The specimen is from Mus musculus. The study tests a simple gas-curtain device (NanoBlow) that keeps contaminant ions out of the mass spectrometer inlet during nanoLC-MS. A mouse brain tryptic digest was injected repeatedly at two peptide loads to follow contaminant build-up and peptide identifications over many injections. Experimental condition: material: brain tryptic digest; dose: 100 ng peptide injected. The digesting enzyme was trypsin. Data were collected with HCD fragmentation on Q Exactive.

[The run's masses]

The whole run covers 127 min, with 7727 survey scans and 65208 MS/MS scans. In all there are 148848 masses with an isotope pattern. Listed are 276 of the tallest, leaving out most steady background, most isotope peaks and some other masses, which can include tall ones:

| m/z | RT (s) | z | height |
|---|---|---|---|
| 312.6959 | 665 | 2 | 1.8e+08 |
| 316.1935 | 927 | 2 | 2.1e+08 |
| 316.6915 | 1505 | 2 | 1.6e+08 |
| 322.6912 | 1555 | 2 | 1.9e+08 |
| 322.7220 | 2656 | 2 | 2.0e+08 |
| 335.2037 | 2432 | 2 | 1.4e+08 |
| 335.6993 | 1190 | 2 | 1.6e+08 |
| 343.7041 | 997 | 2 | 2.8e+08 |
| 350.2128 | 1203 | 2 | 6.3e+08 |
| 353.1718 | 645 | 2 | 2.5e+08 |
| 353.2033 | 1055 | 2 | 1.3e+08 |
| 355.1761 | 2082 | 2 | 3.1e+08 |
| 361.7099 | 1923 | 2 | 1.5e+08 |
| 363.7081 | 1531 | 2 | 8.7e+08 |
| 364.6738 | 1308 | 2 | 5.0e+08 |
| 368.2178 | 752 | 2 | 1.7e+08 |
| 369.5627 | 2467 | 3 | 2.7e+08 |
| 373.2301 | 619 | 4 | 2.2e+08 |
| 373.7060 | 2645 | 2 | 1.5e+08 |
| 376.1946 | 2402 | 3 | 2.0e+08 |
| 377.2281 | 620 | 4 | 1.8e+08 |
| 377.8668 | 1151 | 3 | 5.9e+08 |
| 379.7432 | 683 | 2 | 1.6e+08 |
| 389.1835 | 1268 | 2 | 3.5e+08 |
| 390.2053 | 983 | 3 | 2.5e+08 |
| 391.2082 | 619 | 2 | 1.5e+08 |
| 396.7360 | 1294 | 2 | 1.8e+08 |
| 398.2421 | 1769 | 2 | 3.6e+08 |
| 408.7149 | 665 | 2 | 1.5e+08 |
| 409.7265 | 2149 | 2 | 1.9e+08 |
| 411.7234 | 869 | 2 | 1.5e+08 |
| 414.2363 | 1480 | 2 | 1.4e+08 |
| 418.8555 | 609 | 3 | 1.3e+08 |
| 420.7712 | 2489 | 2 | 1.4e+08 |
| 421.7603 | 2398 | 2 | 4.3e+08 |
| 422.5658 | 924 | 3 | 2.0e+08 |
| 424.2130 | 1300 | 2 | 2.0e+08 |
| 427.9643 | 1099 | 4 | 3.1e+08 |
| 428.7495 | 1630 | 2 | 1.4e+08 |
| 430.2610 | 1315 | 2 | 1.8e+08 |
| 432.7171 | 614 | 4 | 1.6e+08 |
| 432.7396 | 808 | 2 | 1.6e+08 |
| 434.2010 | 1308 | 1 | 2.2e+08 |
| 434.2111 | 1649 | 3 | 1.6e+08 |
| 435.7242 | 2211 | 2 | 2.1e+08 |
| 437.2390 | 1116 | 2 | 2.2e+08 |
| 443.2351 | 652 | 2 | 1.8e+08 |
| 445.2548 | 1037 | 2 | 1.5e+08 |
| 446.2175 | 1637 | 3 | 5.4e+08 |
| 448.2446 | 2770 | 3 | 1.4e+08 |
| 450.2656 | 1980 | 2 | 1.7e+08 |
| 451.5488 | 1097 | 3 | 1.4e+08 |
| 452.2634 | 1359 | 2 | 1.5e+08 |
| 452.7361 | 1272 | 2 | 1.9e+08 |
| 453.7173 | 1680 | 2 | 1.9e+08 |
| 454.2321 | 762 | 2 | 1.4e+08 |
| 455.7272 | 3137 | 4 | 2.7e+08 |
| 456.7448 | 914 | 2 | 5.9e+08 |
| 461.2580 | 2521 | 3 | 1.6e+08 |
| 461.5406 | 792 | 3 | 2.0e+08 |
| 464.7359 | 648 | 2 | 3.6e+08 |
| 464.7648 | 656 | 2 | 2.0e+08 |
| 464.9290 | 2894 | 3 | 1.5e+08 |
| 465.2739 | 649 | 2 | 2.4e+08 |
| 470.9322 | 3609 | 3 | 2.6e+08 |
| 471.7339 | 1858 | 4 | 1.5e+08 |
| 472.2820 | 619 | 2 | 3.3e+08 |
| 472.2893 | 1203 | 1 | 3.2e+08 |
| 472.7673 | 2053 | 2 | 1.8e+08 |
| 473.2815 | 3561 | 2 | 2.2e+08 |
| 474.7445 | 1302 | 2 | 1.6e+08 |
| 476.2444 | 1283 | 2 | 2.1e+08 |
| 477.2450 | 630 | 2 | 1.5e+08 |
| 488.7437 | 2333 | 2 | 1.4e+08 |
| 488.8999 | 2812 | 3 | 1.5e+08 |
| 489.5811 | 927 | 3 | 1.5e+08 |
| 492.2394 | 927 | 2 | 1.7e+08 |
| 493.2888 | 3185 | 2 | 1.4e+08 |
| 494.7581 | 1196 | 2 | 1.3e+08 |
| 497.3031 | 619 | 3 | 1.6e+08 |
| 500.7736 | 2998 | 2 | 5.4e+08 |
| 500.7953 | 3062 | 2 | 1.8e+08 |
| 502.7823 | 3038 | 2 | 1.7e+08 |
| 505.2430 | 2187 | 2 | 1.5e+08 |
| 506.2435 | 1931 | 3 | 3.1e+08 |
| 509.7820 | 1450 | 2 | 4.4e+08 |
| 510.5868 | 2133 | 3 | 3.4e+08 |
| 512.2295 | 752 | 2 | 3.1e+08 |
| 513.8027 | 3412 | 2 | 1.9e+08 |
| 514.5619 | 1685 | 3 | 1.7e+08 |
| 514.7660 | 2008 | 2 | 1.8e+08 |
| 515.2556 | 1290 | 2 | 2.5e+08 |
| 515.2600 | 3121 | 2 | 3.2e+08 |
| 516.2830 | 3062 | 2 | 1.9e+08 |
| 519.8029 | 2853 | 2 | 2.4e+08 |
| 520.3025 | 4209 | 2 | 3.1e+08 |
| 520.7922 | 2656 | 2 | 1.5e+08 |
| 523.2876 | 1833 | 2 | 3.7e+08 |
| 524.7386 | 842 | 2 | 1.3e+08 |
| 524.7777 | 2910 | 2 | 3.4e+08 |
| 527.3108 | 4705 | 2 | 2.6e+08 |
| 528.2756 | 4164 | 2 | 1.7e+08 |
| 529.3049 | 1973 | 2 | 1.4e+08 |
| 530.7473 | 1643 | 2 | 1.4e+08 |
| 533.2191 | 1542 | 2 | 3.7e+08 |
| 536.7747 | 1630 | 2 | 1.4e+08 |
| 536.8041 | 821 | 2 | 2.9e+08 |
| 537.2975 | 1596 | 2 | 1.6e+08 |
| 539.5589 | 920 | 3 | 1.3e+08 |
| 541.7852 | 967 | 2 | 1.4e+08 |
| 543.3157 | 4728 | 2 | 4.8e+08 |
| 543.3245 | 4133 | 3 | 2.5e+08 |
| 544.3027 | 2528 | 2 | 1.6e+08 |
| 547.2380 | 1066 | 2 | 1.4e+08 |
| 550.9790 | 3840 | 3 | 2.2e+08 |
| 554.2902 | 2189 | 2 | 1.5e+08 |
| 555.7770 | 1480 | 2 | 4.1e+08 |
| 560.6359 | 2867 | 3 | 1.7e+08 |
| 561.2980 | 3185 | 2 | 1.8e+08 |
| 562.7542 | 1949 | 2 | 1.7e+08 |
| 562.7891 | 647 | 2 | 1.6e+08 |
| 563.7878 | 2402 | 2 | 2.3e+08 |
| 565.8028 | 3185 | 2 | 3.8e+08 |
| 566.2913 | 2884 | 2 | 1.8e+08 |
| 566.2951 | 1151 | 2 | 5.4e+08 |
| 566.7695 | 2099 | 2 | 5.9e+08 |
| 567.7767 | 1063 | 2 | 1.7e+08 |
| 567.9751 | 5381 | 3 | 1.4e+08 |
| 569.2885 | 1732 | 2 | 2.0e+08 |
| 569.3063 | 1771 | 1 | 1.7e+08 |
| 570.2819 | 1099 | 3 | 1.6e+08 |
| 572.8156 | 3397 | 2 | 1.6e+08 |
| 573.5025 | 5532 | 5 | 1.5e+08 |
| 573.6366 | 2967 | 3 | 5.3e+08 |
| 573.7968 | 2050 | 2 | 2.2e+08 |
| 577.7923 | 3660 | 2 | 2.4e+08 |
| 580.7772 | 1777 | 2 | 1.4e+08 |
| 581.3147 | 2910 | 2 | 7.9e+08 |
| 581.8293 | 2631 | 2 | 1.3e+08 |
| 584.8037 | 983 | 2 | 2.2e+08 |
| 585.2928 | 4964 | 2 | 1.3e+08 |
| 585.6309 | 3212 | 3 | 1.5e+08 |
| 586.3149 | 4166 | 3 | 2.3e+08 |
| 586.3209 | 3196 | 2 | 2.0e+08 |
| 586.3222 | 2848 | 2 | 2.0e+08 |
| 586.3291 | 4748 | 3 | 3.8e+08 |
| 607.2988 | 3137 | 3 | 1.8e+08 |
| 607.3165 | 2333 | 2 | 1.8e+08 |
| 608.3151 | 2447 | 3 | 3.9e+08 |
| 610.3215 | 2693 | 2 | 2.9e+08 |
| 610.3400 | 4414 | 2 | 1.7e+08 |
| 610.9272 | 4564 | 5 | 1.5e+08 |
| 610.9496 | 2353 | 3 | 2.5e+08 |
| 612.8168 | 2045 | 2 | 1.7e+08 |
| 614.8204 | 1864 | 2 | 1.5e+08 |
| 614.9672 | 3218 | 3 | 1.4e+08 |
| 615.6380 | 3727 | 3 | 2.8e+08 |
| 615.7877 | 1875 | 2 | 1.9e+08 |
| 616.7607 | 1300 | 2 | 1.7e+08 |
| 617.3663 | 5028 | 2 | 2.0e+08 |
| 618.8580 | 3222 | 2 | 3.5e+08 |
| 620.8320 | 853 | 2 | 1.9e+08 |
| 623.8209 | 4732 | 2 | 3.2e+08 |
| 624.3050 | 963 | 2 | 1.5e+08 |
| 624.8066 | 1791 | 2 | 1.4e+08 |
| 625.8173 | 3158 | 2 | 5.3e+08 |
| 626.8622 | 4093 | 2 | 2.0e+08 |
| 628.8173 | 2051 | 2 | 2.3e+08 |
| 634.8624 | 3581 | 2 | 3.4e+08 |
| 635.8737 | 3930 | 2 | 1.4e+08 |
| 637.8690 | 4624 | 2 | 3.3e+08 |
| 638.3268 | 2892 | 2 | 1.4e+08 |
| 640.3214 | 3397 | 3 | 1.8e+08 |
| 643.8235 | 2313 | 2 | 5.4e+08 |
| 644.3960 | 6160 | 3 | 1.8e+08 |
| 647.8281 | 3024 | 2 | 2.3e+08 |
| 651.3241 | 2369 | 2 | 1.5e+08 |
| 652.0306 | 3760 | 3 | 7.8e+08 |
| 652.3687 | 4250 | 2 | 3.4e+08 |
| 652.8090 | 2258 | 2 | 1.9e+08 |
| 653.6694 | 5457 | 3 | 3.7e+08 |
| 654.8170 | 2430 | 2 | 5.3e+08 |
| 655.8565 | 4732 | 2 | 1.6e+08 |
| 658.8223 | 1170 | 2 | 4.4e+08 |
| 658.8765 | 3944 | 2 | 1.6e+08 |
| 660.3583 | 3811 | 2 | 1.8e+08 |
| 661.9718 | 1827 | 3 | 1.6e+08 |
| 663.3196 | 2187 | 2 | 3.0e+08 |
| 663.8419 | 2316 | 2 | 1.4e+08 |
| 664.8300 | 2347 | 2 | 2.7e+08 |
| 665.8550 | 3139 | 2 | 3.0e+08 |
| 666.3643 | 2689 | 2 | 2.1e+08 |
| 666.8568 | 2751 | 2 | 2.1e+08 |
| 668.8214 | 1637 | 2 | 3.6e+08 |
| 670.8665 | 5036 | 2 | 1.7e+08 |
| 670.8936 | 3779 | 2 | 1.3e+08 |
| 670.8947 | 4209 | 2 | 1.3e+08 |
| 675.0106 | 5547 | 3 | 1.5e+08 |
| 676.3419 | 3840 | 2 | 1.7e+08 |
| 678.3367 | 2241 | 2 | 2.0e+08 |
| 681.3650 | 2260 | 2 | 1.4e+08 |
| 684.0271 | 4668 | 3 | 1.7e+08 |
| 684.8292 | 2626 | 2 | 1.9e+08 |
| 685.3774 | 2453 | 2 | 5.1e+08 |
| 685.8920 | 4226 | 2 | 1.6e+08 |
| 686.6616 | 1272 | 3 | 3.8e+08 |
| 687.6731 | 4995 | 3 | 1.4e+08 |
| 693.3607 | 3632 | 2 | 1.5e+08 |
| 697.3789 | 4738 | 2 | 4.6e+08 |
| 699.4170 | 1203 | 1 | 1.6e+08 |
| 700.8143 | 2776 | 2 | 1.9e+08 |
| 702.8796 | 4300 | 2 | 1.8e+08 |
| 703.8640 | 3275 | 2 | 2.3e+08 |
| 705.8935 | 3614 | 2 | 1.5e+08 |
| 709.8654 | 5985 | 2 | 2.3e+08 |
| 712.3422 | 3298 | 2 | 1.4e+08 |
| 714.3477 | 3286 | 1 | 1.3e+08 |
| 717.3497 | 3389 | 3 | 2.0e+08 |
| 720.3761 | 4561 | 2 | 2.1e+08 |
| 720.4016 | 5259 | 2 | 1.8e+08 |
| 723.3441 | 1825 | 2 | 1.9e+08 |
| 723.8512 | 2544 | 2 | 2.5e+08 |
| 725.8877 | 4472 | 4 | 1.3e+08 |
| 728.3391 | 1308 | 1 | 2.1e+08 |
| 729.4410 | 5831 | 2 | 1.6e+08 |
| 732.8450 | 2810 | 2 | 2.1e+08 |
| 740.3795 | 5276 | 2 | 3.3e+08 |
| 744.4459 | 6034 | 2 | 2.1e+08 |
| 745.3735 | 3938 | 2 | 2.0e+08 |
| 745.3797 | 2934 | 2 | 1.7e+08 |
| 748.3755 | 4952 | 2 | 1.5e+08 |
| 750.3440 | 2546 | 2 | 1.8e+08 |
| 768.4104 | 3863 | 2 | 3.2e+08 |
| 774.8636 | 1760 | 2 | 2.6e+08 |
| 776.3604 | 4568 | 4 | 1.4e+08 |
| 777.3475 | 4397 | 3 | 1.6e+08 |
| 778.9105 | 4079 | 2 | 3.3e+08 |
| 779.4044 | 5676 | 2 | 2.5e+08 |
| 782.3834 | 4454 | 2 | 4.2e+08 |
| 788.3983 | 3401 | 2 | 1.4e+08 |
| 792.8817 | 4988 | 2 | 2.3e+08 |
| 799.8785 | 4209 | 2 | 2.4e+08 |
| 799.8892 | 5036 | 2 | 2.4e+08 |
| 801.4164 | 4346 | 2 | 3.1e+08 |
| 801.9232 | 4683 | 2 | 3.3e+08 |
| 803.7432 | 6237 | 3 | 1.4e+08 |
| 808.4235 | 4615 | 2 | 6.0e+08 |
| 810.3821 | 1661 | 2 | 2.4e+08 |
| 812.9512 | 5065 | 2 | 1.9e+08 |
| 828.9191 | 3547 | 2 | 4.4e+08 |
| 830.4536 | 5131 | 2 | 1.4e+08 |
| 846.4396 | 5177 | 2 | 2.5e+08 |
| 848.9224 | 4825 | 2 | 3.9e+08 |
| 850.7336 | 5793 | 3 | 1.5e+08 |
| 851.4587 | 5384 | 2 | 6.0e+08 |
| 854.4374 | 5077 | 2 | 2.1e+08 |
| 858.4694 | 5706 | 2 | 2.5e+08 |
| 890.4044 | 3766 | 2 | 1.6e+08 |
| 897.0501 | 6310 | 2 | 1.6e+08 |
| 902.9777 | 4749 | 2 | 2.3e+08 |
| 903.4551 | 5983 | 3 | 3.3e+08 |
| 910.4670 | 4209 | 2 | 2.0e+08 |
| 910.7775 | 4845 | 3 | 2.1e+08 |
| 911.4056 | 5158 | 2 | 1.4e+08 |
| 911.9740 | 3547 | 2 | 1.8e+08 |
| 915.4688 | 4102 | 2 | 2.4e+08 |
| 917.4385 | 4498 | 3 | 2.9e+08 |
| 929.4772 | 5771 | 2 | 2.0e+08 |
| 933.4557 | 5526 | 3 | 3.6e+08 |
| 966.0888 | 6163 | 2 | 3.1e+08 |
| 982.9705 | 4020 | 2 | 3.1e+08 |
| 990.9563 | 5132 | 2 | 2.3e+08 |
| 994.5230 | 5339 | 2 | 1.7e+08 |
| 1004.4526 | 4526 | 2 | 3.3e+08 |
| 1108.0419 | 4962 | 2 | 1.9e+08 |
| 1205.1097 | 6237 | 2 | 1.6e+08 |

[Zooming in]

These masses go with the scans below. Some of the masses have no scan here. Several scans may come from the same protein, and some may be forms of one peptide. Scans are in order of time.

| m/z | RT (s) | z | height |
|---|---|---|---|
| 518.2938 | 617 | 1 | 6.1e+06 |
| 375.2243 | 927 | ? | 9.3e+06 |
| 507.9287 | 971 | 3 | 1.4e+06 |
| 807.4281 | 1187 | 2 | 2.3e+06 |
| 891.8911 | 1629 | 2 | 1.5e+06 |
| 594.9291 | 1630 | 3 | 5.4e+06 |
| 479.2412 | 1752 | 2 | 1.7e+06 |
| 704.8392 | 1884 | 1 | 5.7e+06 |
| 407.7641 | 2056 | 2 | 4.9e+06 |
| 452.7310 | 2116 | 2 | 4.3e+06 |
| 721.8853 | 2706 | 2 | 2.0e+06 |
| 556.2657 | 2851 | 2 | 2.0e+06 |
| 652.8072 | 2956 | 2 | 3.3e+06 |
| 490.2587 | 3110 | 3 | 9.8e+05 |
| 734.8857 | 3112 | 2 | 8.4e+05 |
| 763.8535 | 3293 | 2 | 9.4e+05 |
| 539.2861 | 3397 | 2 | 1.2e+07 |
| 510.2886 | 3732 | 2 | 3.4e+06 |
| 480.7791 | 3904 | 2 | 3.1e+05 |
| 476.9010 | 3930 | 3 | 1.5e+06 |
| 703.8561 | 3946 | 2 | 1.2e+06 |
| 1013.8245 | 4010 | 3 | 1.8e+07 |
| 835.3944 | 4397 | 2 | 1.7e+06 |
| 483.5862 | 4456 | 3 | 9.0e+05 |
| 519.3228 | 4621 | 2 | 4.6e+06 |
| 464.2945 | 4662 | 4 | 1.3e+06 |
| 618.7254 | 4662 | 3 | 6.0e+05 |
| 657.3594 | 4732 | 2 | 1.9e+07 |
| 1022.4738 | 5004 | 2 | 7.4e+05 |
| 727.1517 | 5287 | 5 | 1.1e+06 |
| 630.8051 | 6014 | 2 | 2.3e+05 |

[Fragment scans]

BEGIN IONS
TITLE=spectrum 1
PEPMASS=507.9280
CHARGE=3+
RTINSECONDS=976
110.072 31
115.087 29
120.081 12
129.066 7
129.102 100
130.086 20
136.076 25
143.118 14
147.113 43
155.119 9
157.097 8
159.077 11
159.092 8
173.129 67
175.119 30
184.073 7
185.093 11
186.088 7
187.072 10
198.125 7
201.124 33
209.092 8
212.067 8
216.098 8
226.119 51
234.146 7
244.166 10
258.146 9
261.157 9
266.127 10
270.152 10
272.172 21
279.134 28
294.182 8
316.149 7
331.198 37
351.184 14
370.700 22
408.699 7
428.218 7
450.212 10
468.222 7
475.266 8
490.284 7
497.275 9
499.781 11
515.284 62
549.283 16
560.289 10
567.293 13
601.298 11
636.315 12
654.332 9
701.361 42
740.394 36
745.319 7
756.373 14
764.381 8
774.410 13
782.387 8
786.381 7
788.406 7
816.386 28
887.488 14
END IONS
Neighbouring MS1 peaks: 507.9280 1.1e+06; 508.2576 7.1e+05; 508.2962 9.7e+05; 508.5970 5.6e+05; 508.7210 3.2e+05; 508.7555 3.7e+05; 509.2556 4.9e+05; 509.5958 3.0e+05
Shortlist:
  GAHTTVSQPQPSPSK, 99%
From: NCK-interacting protein with SH3 domain (Nckipsd, Q9ESJ4)
Peak assignments:
imm(H) 110.072
b2 129.066
y1-H2O 129.102
y1-NH3 130.086
y1 147.113
y3-H2O 2+ 157.097
y2 234.146
y5 2+ 258.146
b3 266.127
y3 331.198
y7 2+ 370.700
b5-H2O 450.212
b5 468.222
y5-H2O 497.275
y5 515.284
b6-H2O 549.283
b6 567.293
b7-H2O 636.315
b7 654.332
y7 740.394
b8-H2O 764.381
b8 782.387

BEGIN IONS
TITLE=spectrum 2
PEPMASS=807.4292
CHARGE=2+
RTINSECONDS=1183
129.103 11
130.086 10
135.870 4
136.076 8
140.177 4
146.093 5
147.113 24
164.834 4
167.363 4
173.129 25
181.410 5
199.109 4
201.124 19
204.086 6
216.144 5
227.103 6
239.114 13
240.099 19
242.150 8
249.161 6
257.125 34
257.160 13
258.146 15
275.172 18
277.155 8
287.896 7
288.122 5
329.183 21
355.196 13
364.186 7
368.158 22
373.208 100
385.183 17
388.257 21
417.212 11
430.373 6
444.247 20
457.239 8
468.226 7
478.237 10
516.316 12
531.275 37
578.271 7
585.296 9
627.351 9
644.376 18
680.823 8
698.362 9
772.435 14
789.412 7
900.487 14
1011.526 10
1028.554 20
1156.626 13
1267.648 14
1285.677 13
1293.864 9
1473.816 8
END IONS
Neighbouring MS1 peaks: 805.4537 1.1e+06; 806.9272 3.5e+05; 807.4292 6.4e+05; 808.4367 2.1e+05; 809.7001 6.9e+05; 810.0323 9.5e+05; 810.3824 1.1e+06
Shortlist:
  SLQQQQQQQQLQK with an M+1 precursor, 90%
From: Misshapen-like kinase 1 (Mink1, Q9JM52)
Peak assignments:
y1-H2O 129.103
y1-NH3 130.086
y1 147.113
a2 173.129
b2 201.124
y2-H2O 257.160
y2-NH3 258.146
y2 275.172
b3 329.183
int QQQ 385.183
y3 388.257
b4 457.239
y4 516.316
b5 585.296
y5-NH3 627.351
y5 644.376
y11-NH3 2+ 698.362
y6 772.435
y7 900.487
y8-NH3 1011.526
y8 1028.554
y10-NH3 1267.648

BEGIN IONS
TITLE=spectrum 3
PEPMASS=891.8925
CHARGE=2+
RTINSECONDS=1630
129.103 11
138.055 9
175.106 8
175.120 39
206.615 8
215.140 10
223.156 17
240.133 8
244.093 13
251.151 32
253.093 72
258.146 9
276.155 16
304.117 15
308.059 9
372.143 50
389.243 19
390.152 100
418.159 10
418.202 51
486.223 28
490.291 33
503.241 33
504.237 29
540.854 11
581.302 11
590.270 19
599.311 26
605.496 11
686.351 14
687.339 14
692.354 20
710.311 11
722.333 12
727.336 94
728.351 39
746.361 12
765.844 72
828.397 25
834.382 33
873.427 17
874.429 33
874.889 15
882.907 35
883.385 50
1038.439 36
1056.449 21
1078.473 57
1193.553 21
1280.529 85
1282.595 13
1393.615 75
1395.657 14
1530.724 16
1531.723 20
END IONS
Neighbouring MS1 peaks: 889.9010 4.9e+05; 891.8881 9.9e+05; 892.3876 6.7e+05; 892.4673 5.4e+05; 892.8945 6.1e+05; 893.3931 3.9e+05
Shortlist:
  DHHLSDSYTPPDQDR, 99%
From: Hyaluronan and proteoglycan link protein 1 (Hapln1, Q9QUP5)
Peak assignments:
y1 175.120
int HL-CO 223.156
int DQ 244.093
int HL 251.151
b2 253.093
b3-H2O 372.143
b3 390.152
y3 418.202
b4 503.241
b5 590.270
y6-NH3 710.311
y6 727.336
y13 2+ 765.844
y7 828.397
y14 2+ 834.382
parent-NH3 2+ 883.385
b9-H2O 1038.439
b9 1056.449
y9 1078.473
y11 1280.529
y12 1393.615

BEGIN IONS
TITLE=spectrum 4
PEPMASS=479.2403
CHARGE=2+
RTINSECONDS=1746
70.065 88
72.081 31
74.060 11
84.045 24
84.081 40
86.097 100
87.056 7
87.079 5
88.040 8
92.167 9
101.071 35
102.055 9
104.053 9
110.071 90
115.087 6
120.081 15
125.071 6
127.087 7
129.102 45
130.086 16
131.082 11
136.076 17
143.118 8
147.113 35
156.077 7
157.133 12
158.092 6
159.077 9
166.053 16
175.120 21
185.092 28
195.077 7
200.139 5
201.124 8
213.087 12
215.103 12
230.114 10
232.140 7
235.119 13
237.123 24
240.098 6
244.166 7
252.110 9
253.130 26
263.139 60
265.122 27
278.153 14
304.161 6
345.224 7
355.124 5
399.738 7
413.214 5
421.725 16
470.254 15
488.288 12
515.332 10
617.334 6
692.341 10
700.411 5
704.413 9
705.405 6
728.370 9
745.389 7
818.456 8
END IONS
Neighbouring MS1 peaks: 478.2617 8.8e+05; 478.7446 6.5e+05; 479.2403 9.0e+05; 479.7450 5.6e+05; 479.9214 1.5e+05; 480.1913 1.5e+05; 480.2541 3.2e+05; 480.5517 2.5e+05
Shortlist:
  DPQEPIMK, 99%
From: Delta-1-pyrroline-5-carboxylate dehydrogenase, mitochondrial (Aldh4a1, Q8CHT0)
Peak assignments:
imm(P) 70.065
imm(E-H2O) 84.045
imm(K-NH3) 84.081
imm(L/I) 86.097
a1 88.040
imm(Q) 101.071
imm(E) 102.055
imm(M) 104.053
y1-H2O 129.102
y1-NH3 130.086
y1 147.113
a2 185.092
b2-H2O 195.077
b2 213.087
y2 278.153
y7-NH3 2+ 413.214
y7 2+ 421.725
y4 488.288
y5 617.334
y6-NH3 728.370
y6 745.389

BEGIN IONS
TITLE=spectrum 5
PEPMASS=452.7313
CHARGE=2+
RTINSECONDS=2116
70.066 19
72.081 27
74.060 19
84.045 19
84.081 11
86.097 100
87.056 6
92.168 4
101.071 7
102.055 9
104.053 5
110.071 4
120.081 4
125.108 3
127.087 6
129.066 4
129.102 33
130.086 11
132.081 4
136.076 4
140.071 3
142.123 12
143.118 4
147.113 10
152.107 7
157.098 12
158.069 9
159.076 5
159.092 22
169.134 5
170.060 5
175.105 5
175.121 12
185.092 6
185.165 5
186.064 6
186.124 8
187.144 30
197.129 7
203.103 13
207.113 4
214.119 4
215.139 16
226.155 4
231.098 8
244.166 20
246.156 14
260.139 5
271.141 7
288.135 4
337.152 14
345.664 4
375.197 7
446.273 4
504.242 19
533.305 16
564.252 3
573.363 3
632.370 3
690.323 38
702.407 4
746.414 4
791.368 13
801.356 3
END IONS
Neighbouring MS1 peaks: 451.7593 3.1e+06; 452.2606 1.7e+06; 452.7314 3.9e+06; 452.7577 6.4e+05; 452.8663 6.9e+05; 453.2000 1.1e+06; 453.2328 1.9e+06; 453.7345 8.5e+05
Shortlist:
  LTWEEAR, 99%
From: Brevican core protein (Bcan, Q61361)
Peak assignments:
imm(T) 74.060
imm(E-H2O) 84.045
imm(L/I) 86.097
imm(E) 102.055
imm(W) 159.092
y1 175.121
a2 187.144
b2-H2O 197.129
b2 215.139
y2 246.156
int TW-CO 260.139
int TW 288.135
y5-NH3 2+ 337.152
y5 2+ 345.664
y3 375.197
y4 504.242
y5 690.323
y6 791.368
Likely co-fragmented peptide: GVNVSALSR/2 at m/z 451.76, with b2 157.098, b3 271.141, y4 446.273, y5 533.305, y6 632.370, y7 746.414

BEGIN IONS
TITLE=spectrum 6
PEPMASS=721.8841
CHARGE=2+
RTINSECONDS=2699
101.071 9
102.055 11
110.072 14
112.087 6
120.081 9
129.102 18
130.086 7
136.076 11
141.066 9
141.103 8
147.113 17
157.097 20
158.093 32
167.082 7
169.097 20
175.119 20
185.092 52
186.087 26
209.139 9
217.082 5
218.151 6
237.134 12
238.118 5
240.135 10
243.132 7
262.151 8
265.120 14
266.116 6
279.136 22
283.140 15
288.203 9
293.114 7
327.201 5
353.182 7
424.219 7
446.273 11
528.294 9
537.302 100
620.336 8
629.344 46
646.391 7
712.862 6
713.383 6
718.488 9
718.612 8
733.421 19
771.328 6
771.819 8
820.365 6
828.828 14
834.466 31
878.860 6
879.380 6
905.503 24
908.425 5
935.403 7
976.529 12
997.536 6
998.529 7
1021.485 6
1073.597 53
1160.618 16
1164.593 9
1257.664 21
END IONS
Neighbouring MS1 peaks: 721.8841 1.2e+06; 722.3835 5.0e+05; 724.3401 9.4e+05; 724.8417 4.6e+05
Shortlist:
  NAPSPAATSSLAISR, 99%
From: L-2-hydroxyglutarate dehydrogenase, mitochondrial (L2hgdh, Q91YP0)
Peak assignments:
imm(R-NH3) 112.087
int AP-CO 141.103
int PS-CO 157.097
a2 158.093
int PS-H2O 167.082
int AP 169.097
y1 175.119
int PS 185.092
b2 186.087
int PAA 240.135
y2 262.151
b3-NH3 266.116
b3 283.140
int APSP 353.182
int PSPAA 424.219
y4 446.273
y11-H2O 2+ 528.294
y11 2+ 537.302
y13-H2O 2+ 620.336
y13 2+ 629.344
y6 646.391
y7 733.421
y8 834.466
y9 905.503
y10 976.529
y11 1073.597
y12 1160.618
b13-NH3 1164.593
y13 1257.664

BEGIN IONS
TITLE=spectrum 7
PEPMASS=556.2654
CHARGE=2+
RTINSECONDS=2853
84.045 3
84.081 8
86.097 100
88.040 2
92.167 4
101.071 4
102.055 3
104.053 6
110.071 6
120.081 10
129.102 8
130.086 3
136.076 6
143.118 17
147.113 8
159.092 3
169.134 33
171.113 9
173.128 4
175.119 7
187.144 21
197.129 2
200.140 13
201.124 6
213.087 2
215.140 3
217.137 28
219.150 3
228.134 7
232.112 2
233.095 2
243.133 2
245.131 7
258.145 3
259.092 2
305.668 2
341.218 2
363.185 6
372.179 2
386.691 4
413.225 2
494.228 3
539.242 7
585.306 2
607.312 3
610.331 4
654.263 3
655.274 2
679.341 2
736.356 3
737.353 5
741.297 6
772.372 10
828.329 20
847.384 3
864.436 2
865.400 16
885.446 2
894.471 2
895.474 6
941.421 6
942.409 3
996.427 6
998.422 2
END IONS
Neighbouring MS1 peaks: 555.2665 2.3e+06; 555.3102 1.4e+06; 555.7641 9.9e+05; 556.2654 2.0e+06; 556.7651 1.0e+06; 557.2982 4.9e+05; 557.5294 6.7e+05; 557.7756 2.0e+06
Shortlist:
  GLISSDGFC[Carbamidomethyl]R, 99%
From: 1-phosphatidylinositol 4,5-bisphosphate phosphodiesterase (Plcb4, Q91UZ1)
Peak assignments:
imm(L/I) 86.097
imm(D) 88.040
imm(F) 120.081
a2 143.118
b2 171.113
y1 175.119
y4 539.242
y5 654.263
y6 741.297
y7 828.329
y8 941.421

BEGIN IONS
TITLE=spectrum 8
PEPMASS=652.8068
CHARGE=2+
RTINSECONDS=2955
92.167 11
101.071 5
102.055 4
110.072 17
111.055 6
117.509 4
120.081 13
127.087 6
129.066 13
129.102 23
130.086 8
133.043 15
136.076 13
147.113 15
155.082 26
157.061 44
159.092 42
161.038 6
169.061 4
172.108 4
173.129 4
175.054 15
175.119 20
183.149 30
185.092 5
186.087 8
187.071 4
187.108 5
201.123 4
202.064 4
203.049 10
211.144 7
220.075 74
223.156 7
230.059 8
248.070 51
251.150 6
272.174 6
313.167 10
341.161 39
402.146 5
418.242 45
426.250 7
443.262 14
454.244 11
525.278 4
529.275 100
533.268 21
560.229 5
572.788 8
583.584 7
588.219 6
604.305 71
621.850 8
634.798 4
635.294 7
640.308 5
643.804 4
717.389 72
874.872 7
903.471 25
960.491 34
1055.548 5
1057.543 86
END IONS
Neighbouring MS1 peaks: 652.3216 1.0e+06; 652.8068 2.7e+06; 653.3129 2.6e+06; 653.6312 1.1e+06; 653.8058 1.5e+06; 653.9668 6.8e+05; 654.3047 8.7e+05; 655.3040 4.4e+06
Shortlist:
  C[Carbamidomethyl]SPGWLADGSVR, 99%
From: Brevican core protein (Bcan, Q61361)
Peak assignments:
int PG-CO 127.087
a1 133.043
int PG 155.082
imm(W) 159.092
y1 175.119
int SP 185.092
int AD 187.071
int SV 187.108
a2 220.075
b2-H2O 230.059
b2 248.070
int PGW 341.161
b4 402.146
y4 418.242
int PGWL 454.244
int PGWLA 525.278
y10 2+ 529.275
y5 533.268
a5 560.229
y11 2+ 572.788
b5 588.219
y6 604.305
int PGWLAD 640.308
parent-H2O 2+ 643.804
y7 717.389
y8 903.471
y9 960.491
y10 1057.543

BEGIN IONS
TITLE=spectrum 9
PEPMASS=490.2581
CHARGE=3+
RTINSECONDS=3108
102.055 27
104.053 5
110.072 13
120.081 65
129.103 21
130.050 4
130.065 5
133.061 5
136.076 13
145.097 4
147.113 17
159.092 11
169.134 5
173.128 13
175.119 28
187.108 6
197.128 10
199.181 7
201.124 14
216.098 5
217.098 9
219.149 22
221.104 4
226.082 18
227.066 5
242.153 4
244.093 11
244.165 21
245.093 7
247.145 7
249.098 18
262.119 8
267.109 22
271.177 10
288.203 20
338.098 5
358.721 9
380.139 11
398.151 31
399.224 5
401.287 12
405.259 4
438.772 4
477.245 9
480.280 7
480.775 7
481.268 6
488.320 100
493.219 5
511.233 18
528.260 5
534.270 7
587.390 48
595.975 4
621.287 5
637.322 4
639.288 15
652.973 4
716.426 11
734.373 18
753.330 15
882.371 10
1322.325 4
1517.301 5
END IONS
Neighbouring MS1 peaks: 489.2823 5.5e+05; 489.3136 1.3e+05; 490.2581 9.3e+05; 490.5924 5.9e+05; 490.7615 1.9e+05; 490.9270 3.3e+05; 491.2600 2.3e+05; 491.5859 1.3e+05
Shortlist:
  EHMIQNEVSILR, 99%
From: Serine/threonine-protein kinase DCLK1 (Dclk1, Q9JLM8)
Peak assignments:
a1 102.055
imm(M) 104.053
imm(H) 110.072
int SI-CO 173.128
y1 175.119
int VS 187.108
int SI 201.124
int NE-CO 216.098
int NE-H2O 226.082
int NE 244.093
b2-H2O 249.098
b2 267.109
y2-NH3 271.177
y2 288.203
y6 2+ 358.721
b3-H2O 380.139
b3 398.151
y3 401.287
y4 488.320
b4-H2O 493.219
b4 511.233
y5 587.390
b5-H2O 621.287
b5 639.288
y6 716.426
b6 753.330
b7 882.371

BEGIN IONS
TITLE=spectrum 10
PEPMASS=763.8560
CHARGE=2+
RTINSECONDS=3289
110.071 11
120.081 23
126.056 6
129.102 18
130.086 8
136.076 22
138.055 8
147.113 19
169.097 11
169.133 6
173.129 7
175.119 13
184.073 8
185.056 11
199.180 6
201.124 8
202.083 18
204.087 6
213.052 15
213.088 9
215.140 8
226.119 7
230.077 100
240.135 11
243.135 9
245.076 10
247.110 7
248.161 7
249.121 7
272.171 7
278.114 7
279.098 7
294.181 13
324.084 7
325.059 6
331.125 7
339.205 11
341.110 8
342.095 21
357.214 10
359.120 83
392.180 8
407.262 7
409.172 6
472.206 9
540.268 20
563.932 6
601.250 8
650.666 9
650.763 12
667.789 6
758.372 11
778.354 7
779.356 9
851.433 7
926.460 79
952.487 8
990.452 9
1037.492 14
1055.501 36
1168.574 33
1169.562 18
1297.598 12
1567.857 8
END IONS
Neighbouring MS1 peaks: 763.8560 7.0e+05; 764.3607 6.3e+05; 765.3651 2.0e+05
Shortlist:
  NDEIEPAAFTYEK, 99%
From: 1-phosphatidylinositol 4,5-bisphosphate phosphodiesterase (Plcb4, Q91UZ1)
Peak assignments:
imm(F) 120.081
y1-H2O 129.102
y1-NH3 130.086
imm(Y) 136.076
y1 147.113
int PA 169.097
a2 202.083
b2-NH3 213.052
int EI-CO 215.140
b2 230.077
int PAA 240.135
int EI 243.135
int DE 245.076
int FT 249.121
a3 331.125
b3-H2O 341.110
b3-NH3 342.095
b3 359.120
b4 472.206
y4 540.268
b5 601.250
y6 758.372
y8 926.460
y9-H2O 1037.492
y9 1055.501
y10 1168.574

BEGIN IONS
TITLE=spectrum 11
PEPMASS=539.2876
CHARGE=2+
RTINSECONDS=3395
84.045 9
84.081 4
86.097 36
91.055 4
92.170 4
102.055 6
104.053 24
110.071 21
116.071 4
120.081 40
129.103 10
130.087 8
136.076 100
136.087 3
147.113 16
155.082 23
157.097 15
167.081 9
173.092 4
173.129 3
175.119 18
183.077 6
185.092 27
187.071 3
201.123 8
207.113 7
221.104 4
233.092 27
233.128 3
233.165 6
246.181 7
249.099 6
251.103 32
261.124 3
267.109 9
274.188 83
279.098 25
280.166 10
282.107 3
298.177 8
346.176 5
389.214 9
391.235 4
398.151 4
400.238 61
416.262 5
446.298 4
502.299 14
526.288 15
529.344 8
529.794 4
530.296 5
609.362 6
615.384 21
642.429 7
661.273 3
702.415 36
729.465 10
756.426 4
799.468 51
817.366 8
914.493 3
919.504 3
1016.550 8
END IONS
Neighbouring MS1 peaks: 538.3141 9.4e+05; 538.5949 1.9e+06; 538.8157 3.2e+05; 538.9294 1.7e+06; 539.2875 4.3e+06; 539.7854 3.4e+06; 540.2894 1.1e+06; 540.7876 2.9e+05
Shortlist:
  YDPSLLDVR, 99%
From: Carbonic anhydrase-related protein (Ca8, P28651)
Peak assignments:
imm(L/I) 86.097
imm(Y) 136.076
int PS-CO 157.097
int PS-H2O 167.081
int SL-CO 173.129
y1 175.119
int PS 185.092
int SL 201.123
a2 251.103
y2 274.188
b2 279.098
int PSL-H2O 280.166
int PSL 298.177
y3 389.214
y7-H2O 2+ 391.235
y7 2+ 400.238
y4 502.299
int PSLLD 526.288
y5 615.384
y6 702.415
y7 799.468
y8 914.493

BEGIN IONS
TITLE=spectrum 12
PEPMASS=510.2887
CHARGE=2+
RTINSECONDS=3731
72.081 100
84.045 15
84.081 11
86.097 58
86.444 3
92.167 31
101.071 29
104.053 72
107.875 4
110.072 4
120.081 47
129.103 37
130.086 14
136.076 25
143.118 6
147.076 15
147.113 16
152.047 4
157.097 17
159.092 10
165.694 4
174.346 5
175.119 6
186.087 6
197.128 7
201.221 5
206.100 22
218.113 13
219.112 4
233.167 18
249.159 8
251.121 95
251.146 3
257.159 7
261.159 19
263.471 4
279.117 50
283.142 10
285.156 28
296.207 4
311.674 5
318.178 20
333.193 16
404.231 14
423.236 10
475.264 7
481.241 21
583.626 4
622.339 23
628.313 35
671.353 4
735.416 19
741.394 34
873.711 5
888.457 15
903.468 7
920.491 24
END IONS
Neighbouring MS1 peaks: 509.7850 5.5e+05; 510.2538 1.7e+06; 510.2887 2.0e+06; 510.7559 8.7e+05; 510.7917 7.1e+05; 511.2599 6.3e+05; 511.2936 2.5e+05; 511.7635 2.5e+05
Shortlist:
  VGQIFAAWK, 65%
  VGQLFAAWK, 35%
From: Hyaluronan and proteoglycan link protein 1 (Hapln1, Q9QUP5) (or a close relative)
Peak assignments (first sequence):
imm(V) 72.081
imm(Q-NH3) 84.045
imm(K-NH3) 84.081
imm(L/I) 86.097
imm(Q) 101.071
imm(F) 120.081
a2 129.103
y1-NH3 130.086
y1 147.113
b2 157.097
imm(W) 159.092
int GQ 186.087
int FA 219.112
int IF-CO 233.167
a3 257.159
int IF 261.159
b3 285.156
y5 2+ 311.674
y2 333.193
y3 404.231
y4 475.264
y5 622.339
y6 735.416
y8-NH3 903.468
y8 920.491
Likely co-fragmented peptide: MFIFYGNK/2 at m/z 510.25, with b2 279.117, y3 318.178, y4 481.241, y5 628.313, y6 741.394, y7 888.457

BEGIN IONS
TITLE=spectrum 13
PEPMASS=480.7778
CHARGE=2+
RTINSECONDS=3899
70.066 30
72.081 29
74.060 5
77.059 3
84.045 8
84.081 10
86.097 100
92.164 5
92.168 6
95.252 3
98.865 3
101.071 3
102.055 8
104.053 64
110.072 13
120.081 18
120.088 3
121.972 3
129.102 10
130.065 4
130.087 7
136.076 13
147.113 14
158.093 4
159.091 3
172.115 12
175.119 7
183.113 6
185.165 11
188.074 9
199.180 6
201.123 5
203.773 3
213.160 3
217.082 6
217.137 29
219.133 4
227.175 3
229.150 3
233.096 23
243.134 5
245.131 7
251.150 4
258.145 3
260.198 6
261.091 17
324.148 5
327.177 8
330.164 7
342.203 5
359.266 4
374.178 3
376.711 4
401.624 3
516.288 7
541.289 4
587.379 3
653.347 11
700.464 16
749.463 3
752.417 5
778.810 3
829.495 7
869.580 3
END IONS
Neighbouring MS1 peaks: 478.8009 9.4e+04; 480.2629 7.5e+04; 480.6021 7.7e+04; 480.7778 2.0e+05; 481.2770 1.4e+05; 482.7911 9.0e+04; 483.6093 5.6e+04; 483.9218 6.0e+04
Shortlist:
  MELVEVLK, 99%
From: NADH dehydrogenase [ubiquinone] 1 alpha subcomplex subunit 12 (Ndufa12, Q7TMF3)
Peak assignments:
imm(V) 72.081
imm(E-H2O) 84.045
imm(K-NH3) 84.081
imm(L/I) 86.097
imm(E) 102.055
imm(M) 104.053
y1-H2O 129.102
y1-NH3 130.087
y1 147.113
int LV-CO 185.165
int LV 213.160
a2 233.096
int EL 243.134
y2 260.198
b2 261.091
int ELV 342.203
y3 359.266
b3 374.178
y5 587.379
y6 700.464
y7 829.495

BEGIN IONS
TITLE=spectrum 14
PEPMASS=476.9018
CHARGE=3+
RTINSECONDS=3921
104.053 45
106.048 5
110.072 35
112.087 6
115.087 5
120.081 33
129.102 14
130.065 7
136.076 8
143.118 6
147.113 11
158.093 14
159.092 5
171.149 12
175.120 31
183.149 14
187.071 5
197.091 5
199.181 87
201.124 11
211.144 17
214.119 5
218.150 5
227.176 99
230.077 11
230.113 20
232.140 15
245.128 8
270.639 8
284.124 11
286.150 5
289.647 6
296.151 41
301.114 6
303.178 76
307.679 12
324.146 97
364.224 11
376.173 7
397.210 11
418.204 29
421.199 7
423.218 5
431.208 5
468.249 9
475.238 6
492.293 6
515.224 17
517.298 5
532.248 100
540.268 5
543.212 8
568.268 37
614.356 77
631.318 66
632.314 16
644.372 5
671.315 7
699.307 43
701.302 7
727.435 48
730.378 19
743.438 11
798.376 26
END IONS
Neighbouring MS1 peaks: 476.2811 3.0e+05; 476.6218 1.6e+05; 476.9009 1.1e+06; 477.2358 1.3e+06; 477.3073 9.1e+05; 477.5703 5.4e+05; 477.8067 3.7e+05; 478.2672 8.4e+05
Shortlist:
  HWPFMVVNDAGR, 99%
From: Heat shock cognate 71 kDa protein (Hspa8, P63017)
Peak assignments:
imm(M) 104.053
imm(H) 110.072
imm(R-NH3) 112.087
imm(F) 120.081
y1-NH3 158.093
imm(W) 159.092
y1 175.120
int DA 187.071
int VN 214.119
int ND 230.077
y2 232.140
int PF 245.128
y3-NH3 286.150
a2 296.151
int NDA 301.114
y3 303.178
b2 324.146
y4 418.204
b3 421.199
int WPF 431.208
int PFMV 475.238
y5-NH3 515.224
y5 532.248
b4 568.268
y6 631.318
a5 671.315
b5 699.307
y7 730.378
b6 798.376

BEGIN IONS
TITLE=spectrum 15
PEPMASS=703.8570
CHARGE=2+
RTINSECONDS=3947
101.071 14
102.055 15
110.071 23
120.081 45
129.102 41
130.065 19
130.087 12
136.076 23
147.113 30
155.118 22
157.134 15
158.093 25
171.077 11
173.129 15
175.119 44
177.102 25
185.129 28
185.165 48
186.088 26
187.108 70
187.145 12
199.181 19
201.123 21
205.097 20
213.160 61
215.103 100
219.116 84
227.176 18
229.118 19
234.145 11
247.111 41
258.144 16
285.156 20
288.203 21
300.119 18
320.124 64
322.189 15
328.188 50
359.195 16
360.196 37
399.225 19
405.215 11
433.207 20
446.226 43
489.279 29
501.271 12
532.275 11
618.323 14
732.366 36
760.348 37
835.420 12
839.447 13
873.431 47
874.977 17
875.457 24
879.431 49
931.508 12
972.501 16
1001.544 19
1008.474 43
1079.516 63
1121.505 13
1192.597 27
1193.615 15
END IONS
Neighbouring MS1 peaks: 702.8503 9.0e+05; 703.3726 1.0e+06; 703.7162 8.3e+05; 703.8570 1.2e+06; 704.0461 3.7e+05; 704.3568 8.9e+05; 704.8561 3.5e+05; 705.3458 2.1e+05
Shortlist:
  DVLAEFNEGGSLR, 99%
From: Diacylglycerol kinase gamma (Dgkg, Q91WG7)
Peak assignments:
imm(E) 102.055
imm(F) 120.081
y1-NH3 158.093
y1 175.119
a2 187.108
b2 215.103
int GSL 258.144
y2 288.203
b3 328.188
b4 399.225
y5 489.279
y6 618.323
y7 732.366
y8 879.431
y9 1008.474
y10 1079.516
y11 1192.597

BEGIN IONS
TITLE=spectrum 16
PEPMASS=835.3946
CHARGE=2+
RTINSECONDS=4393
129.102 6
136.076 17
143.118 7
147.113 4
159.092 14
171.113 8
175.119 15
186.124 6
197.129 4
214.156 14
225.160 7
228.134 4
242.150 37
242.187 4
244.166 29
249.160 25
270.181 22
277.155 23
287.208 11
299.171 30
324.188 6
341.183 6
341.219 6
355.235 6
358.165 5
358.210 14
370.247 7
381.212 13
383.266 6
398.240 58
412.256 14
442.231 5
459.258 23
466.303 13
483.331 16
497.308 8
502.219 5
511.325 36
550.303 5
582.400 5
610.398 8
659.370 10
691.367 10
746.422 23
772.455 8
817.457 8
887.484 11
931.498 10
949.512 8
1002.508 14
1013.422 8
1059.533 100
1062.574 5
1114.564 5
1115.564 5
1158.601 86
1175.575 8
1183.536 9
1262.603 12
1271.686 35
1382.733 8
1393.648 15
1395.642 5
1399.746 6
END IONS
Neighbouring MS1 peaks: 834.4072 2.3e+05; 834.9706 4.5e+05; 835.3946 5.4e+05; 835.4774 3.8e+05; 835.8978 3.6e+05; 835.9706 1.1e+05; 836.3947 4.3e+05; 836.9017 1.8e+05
Shortlist:
  YLMSDENAPVFLDR, 99%
From: 1-phosphatidylinositol 4,5-bisphosphate phosphodiesterase (Plcb4, Q91UZ1)
Peak assignments:
imm(Y) 136.076
y1 175.119
a2 249.160
b2 277.155
y4 550.303
y6 746.422
y7 817.457
y8 931.498
y10 1175.575
y11 1262.603
y12 1393.648

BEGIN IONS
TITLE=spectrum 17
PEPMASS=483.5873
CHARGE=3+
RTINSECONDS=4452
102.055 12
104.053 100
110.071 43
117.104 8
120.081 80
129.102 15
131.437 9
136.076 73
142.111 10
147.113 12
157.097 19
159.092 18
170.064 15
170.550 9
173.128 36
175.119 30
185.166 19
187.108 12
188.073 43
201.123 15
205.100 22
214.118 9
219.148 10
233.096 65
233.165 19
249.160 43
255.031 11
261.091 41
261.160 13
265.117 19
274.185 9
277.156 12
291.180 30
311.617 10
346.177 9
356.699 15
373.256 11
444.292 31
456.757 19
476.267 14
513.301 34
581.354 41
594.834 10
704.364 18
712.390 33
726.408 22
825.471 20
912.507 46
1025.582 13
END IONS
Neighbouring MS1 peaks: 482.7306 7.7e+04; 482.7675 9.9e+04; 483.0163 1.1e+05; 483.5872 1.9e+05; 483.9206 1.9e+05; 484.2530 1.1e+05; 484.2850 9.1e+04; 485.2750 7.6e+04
Shortlist:
  MEYLSLMHAVVR, 99%
From: NCK-interacting protein with SH3 domain (Nckipsd, Q9ESJ4)
Peak assignments:
imm(E) 102.055
imm(M) 104.053
imm(H) 110.071
imm(Y) 136.076
int LS-CO 173.128
y1 175.119
int LS 201.123
a2 233.096
int YL-CO 249.160
b2 261.091
y2 274.185
int YL 277.156
y5 2+ 291.180
y6 2+ 356.699
y3 373.256
y4 444.292
y8 2+ 456.757
y9 2+ 513.301
y5 581.354
y10 2+ 594.834
y6 712.390
y7 825.471
y8 912.507
y9 1025.582

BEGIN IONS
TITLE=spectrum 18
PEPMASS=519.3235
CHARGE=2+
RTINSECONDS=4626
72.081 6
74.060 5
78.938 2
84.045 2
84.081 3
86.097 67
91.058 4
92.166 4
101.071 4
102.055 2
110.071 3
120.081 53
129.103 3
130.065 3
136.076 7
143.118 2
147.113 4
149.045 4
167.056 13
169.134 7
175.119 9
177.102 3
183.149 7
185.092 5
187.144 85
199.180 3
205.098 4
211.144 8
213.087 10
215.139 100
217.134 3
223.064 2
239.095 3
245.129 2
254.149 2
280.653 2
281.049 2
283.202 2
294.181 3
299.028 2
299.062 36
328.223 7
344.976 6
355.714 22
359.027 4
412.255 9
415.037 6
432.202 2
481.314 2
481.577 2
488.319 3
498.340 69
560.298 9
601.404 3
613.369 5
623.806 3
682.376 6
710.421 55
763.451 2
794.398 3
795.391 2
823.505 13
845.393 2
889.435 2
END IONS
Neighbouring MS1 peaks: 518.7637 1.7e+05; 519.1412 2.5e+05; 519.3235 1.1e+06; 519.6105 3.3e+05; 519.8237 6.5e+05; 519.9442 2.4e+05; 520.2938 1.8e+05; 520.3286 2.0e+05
Shortlist:
  TLLPDPLLR, 98%
From: Carbonic anhydrase-related protein (Ca8, P28651)
Peak assignments:
a1 74.060
imm(L/I) 86.097
y1 175.119
int LP-CO 183.149
int PD-CO 185.092
a2 187.144
int LP 211.144
int PD 213.087
b2 215.139
b3 328.223
y6 2+ 355.714
y7 2+ 412.255
y4-NH3 481.314
y4 498.340
y5 613.369
y6 710.421
y7 823.505

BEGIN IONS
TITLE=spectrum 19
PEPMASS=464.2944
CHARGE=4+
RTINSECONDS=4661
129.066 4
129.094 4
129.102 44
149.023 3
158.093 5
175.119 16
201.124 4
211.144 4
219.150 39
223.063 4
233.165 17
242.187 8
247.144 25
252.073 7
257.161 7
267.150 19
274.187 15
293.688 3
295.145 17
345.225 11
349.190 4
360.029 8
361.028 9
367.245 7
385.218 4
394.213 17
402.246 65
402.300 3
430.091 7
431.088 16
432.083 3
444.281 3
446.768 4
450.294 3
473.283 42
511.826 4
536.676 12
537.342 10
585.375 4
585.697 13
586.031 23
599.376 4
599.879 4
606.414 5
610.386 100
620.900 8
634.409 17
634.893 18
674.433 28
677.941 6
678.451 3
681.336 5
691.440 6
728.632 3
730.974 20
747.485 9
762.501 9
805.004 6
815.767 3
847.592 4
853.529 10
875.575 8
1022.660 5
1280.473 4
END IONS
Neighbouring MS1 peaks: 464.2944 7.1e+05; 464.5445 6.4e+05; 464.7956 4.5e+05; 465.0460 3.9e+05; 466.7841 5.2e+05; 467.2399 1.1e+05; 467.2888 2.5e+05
Shortlist:
  VFFLKPLRPVALAGAVR, 99%
From: Hyaluronan and proteoglycan link protein 4 (Hapln4, Q80WM4)
Peak assignments:
int AG 129.066
y1-NH3 158.093
y1 175.119
int PL 211.144
a2 219.150
int LK 242.187
b2 247.144
y2-NH3 257.161
int FF-CO 267.150
y2 274.187
y6 2+ 293.688
int FF 295.145
y3 345.225
int PLR 367.245
y4-NH3 385.218
b3 394.213
y4 402.246
y5 473.283
y15 3+ 536.676
y16 3+ 585.697
y16 3+ M+1 586.031
b10 2+ 599.376
b10 2+ M+1 599.879
y12 2+ 610.386
int PLRPVA 634.409
b11 2+ 634.893
y13 2+ 674.433
b12 2+ 691.440
y14 2+ 730.974
y9 853.529

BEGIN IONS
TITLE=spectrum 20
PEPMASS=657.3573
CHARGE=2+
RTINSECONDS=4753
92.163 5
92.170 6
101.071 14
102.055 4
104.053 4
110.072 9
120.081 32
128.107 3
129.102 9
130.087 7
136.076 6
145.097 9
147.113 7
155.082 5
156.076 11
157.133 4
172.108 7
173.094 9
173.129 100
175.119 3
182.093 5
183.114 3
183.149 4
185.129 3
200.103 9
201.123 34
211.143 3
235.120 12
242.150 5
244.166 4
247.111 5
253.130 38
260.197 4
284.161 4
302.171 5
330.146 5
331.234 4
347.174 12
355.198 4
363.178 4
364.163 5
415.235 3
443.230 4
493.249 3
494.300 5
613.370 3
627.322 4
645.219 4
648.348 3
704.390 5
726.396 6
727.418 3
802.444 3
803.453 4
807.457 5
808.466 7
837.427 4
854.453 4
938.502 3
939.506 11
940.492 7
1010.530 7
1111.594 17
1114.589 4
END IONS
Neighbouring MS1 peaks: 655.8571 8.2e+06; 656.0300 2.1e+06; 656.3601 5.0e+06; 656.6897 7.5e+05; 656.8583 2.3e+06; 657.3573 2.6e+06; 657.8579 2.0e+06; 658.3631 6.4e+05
Shortlist:
  QAFLQVFVQPH, 99%
From: Neural cell adhesion molecule 2 (Ncam2, O35136)
Peak assignments:
a1 101.071
imm(H) 110.072
imm(F) 120.081
y1 156.076
a2 172.108
b2-H2O 182.093
b2 200.103
y2-H2O 235.120
y2 253.130
b3-NH3 330.146
b3 347.174
y3-H2O 363.178
y3-NH3 364.163
b4-NH3 443.230
y5 627.322
parent-H2O 2+ 648.348
y6 726.396
y7-NH3 837.427
y7 854.453
y9 1114.589

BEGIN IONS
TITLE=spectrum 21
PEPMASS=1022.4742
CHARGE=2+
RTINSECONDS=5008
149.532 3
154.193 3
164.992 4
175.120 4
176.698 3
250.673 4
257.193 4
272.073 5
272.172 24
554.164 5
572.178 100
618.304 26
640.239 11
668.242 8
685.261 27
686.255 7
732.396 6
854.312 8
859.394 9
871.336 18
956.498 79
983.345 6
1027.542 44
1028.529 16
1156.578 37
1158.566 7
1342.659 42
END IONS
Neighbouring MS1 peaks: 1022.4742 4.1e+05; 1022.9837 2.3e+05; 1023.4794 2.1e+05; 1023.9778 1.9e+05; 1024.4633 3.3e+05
Shortlist:
  C[Carbamidomethyl]QENGLWEAPQISC[Carbamidomethyl]VPR, 90%
From: Brevican core protein (Bcan, Q61361)
Peak assignments:
y1 175.120
b2-NH3 272.073
y2 272.172
b5-NH3 572.178
y5 618.304
b6-NH3 685.261
b7-NH3 871.336
y8 956.498
y9 1027.542
y10 1156.578
y11 1342.659

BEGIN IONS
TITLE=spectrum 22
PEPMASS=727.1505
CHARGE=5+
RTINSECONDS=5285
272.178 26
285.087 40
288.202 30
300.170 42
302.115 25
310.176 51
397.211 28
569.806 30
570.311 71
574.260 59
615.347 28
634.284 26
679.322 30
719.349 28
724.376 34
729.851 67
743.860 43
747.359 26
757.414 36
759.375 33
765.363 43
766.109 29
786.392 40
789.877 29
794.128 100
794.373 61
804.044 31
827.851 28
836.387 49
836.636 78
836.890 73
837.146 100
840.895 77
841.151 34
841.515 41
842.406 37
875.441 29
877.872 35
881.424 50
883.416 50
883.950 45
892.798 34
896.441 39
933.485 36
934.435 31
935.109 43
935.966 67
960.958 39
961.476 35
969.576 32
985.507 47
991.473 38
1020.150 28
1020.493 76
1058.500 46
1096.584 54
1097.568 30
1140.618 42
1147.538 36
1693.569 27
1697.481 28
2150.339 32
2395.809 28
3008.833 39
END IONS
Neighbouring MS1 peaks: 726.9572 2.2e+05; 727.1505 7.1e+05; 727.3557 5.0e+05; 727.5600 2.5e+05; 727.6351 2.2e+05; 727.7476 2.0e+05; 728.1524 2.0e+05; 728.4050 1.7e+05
Shortlist:
  SALWDSGLDYLHGTGHGVGSFLN[Deamidated]VHEGPC[Carbamidomethyl]GISYK, 75%
From: Xaa-Pro aminopeptidase 1 (Xpnpep1, Q6P1B1), if the peptide is right
Peak assignments:
y2 310.176
y3 397.211
y10 2+ 574.260
y8 881.424
y16 2+ 883.416
y25 3+ 896.441
y18 2+ 961.476
y28 3+ 991.473
y29 3+ 1020.493
y20 2+ 1058.500
y10 1147.538

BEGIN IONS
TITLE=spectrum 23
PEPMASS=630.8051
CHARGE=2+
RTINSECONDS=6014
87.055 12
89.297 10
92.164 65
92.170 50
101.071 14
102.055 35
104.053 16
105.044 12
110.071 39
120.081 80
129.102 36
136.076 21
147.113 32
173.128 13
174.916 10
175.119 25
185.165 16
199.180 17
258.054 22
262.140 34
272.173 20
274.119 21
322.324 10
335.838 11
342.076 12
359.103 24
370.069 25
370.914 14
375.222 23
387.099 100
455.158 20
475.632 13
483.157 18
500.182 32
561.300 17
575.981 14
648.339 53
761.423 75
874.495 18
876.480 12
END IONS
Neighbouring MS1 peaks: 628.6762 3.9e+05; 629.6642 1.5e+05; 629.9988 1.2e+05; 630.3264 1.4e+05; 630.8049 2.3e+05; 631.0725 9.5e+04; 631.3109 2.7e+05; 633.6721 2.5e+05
Shortlist:
  C[Carbamidomethyl]N[Ammonia-loss]EIISWLDK, 75%
From: Heat shock cognate 71 kDa protein (Hspa8, P63017), if the peptide is right
Peak assignments:
imm(E) 102.055
y1-H2O 129.102
y1 147.113
b2 258.054
y2 262.140
int SW 274.119
a3 359.103
b3-NH3 370.069
y3 375.222
b3 387.099
b4-NH3 483.157
b4 500.182
y4 561.300
y5 648.339
y6 761.423
y7 874.495

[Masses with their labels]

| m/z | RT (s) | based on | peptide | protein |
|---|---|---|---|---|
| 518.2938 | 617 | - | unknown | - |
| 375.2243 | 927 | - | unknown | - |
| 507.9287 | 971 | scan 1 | GAHTTVSQPQPSPSK | Nckipsd |
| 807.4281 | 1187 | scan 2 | SLQQQQQQQQLQK with an M+1 precursor | Mink1 |
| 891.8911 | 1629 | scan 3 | DHHLSDSYTPPDQDR | Hapln1 |
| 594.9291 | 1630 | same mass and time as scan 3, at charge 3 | DHHLSDSYTPPDQDR | Hapln1 |
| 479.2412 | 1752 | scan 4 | DPQEPIMK | Aldh4a1 |
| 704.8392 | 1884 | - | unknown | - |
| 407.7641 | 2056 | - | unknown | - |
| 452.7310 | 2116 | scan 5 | LTWEEAR | Bcan |
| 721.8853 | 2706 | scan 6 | NAPSPAATSSLAISR | L2hgdh |
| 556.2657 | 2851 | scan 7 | GLISSDGFC[Carbamidomethyl]R | Plcb4 |
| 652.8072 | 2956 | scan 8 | C[Carbamidomethyl]SPGWLADGSVR | Bcan |
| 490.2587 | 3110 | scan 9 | EHMIQNEVSILR | Dclk1 |
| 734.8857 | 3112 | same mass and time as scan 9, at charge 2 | EHMIQNEVSILR | Dclk1 |
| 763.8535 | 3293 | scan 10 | NDEIEPAAFTYEK | Plcb4 |
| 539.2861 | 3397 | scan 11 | YDPSLLDVR | Ca8 |
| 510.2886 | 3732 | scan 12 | VGQIFAAWK (I or L uncertain) | Hapln1 (or a close relative) |
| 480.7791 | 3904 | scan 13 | MELVEVLK | Ndufa12 |
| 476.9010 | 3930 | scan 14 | HWPFMVVNDAGR | Hspa8 |
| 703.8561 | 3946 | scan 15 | DVLAEFNEGGSLR | Dgkg |
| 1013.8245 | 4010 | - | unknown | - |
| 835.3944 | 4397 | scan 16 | YLMSDENAPVFLDR | Plcb4 |
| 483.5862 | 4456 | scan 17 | MEYLSLMHAVVR | Nckipsd |
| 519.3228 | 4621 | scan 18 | TLLPDPLLR | Ca8 |
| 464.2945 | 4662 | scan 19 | VFFLKPLRPVALAGAVR | Hapln4 |
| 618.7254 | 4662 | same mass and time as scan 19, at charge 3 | VFFLKPLRPVALAGAVR | Hapln4 |
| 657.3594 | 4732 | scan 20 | QAFLQVFVQPH | Ncam2 |
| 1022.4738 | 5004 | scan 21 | C[Carbamidomethyl]QENGLWEAPQISC[Carbamidomethyl]VPR | Bcan |
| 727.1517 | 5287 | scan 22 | SALWDSGLDYLHGTGHGVGSFLN[Deamidated]VHEGPC[Carbamidomethyl]GISYK (uncertain) | Xpnpep1, if the peptide is right |
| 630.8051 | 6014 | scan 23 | C[Carbamidomethyl]N[Ammonia-loss]EIISWLDK (uncertain) | Hspa8, if the peptide is right |

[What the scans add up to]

- Scans 1 and 17: 2 peptides of NCK-interacting protein with SH3 domain (Nckipsd, Q9ESJ4). These scans cover residues 243-257 and 650-661 of its 714 residues.
- Scans 3 and 12: 2 peptides of Hyaluronan and proteoglycan link protein 1 (Hapln1, Q9QUP5). These scans cover residues 16-30 and 291-299 of its 356 residues. 1 of the peptides could also come from a close relative.
- Scans 5, 8 and 21: 3 peptides of Brevican core protein (Bcan, Q61361). These scans cover residues 267-273, 300-311 and 834-850 of its 883 residues.
- Scans 7, 10 and 16: 3 peptides of 1-phosphatidylinositol 4,5-bisphosphate phosphodiesterase (Plcb4, Q91UZ1). These scans cover residues 196-208 and 285-308 of its 1175 residues.
- Scans 11 and 18: 2 peptides of Carbonic anhydrase-related protein (Ca8, P28651). These scans cover residues 62-70 and 206-214 of its 291 residues.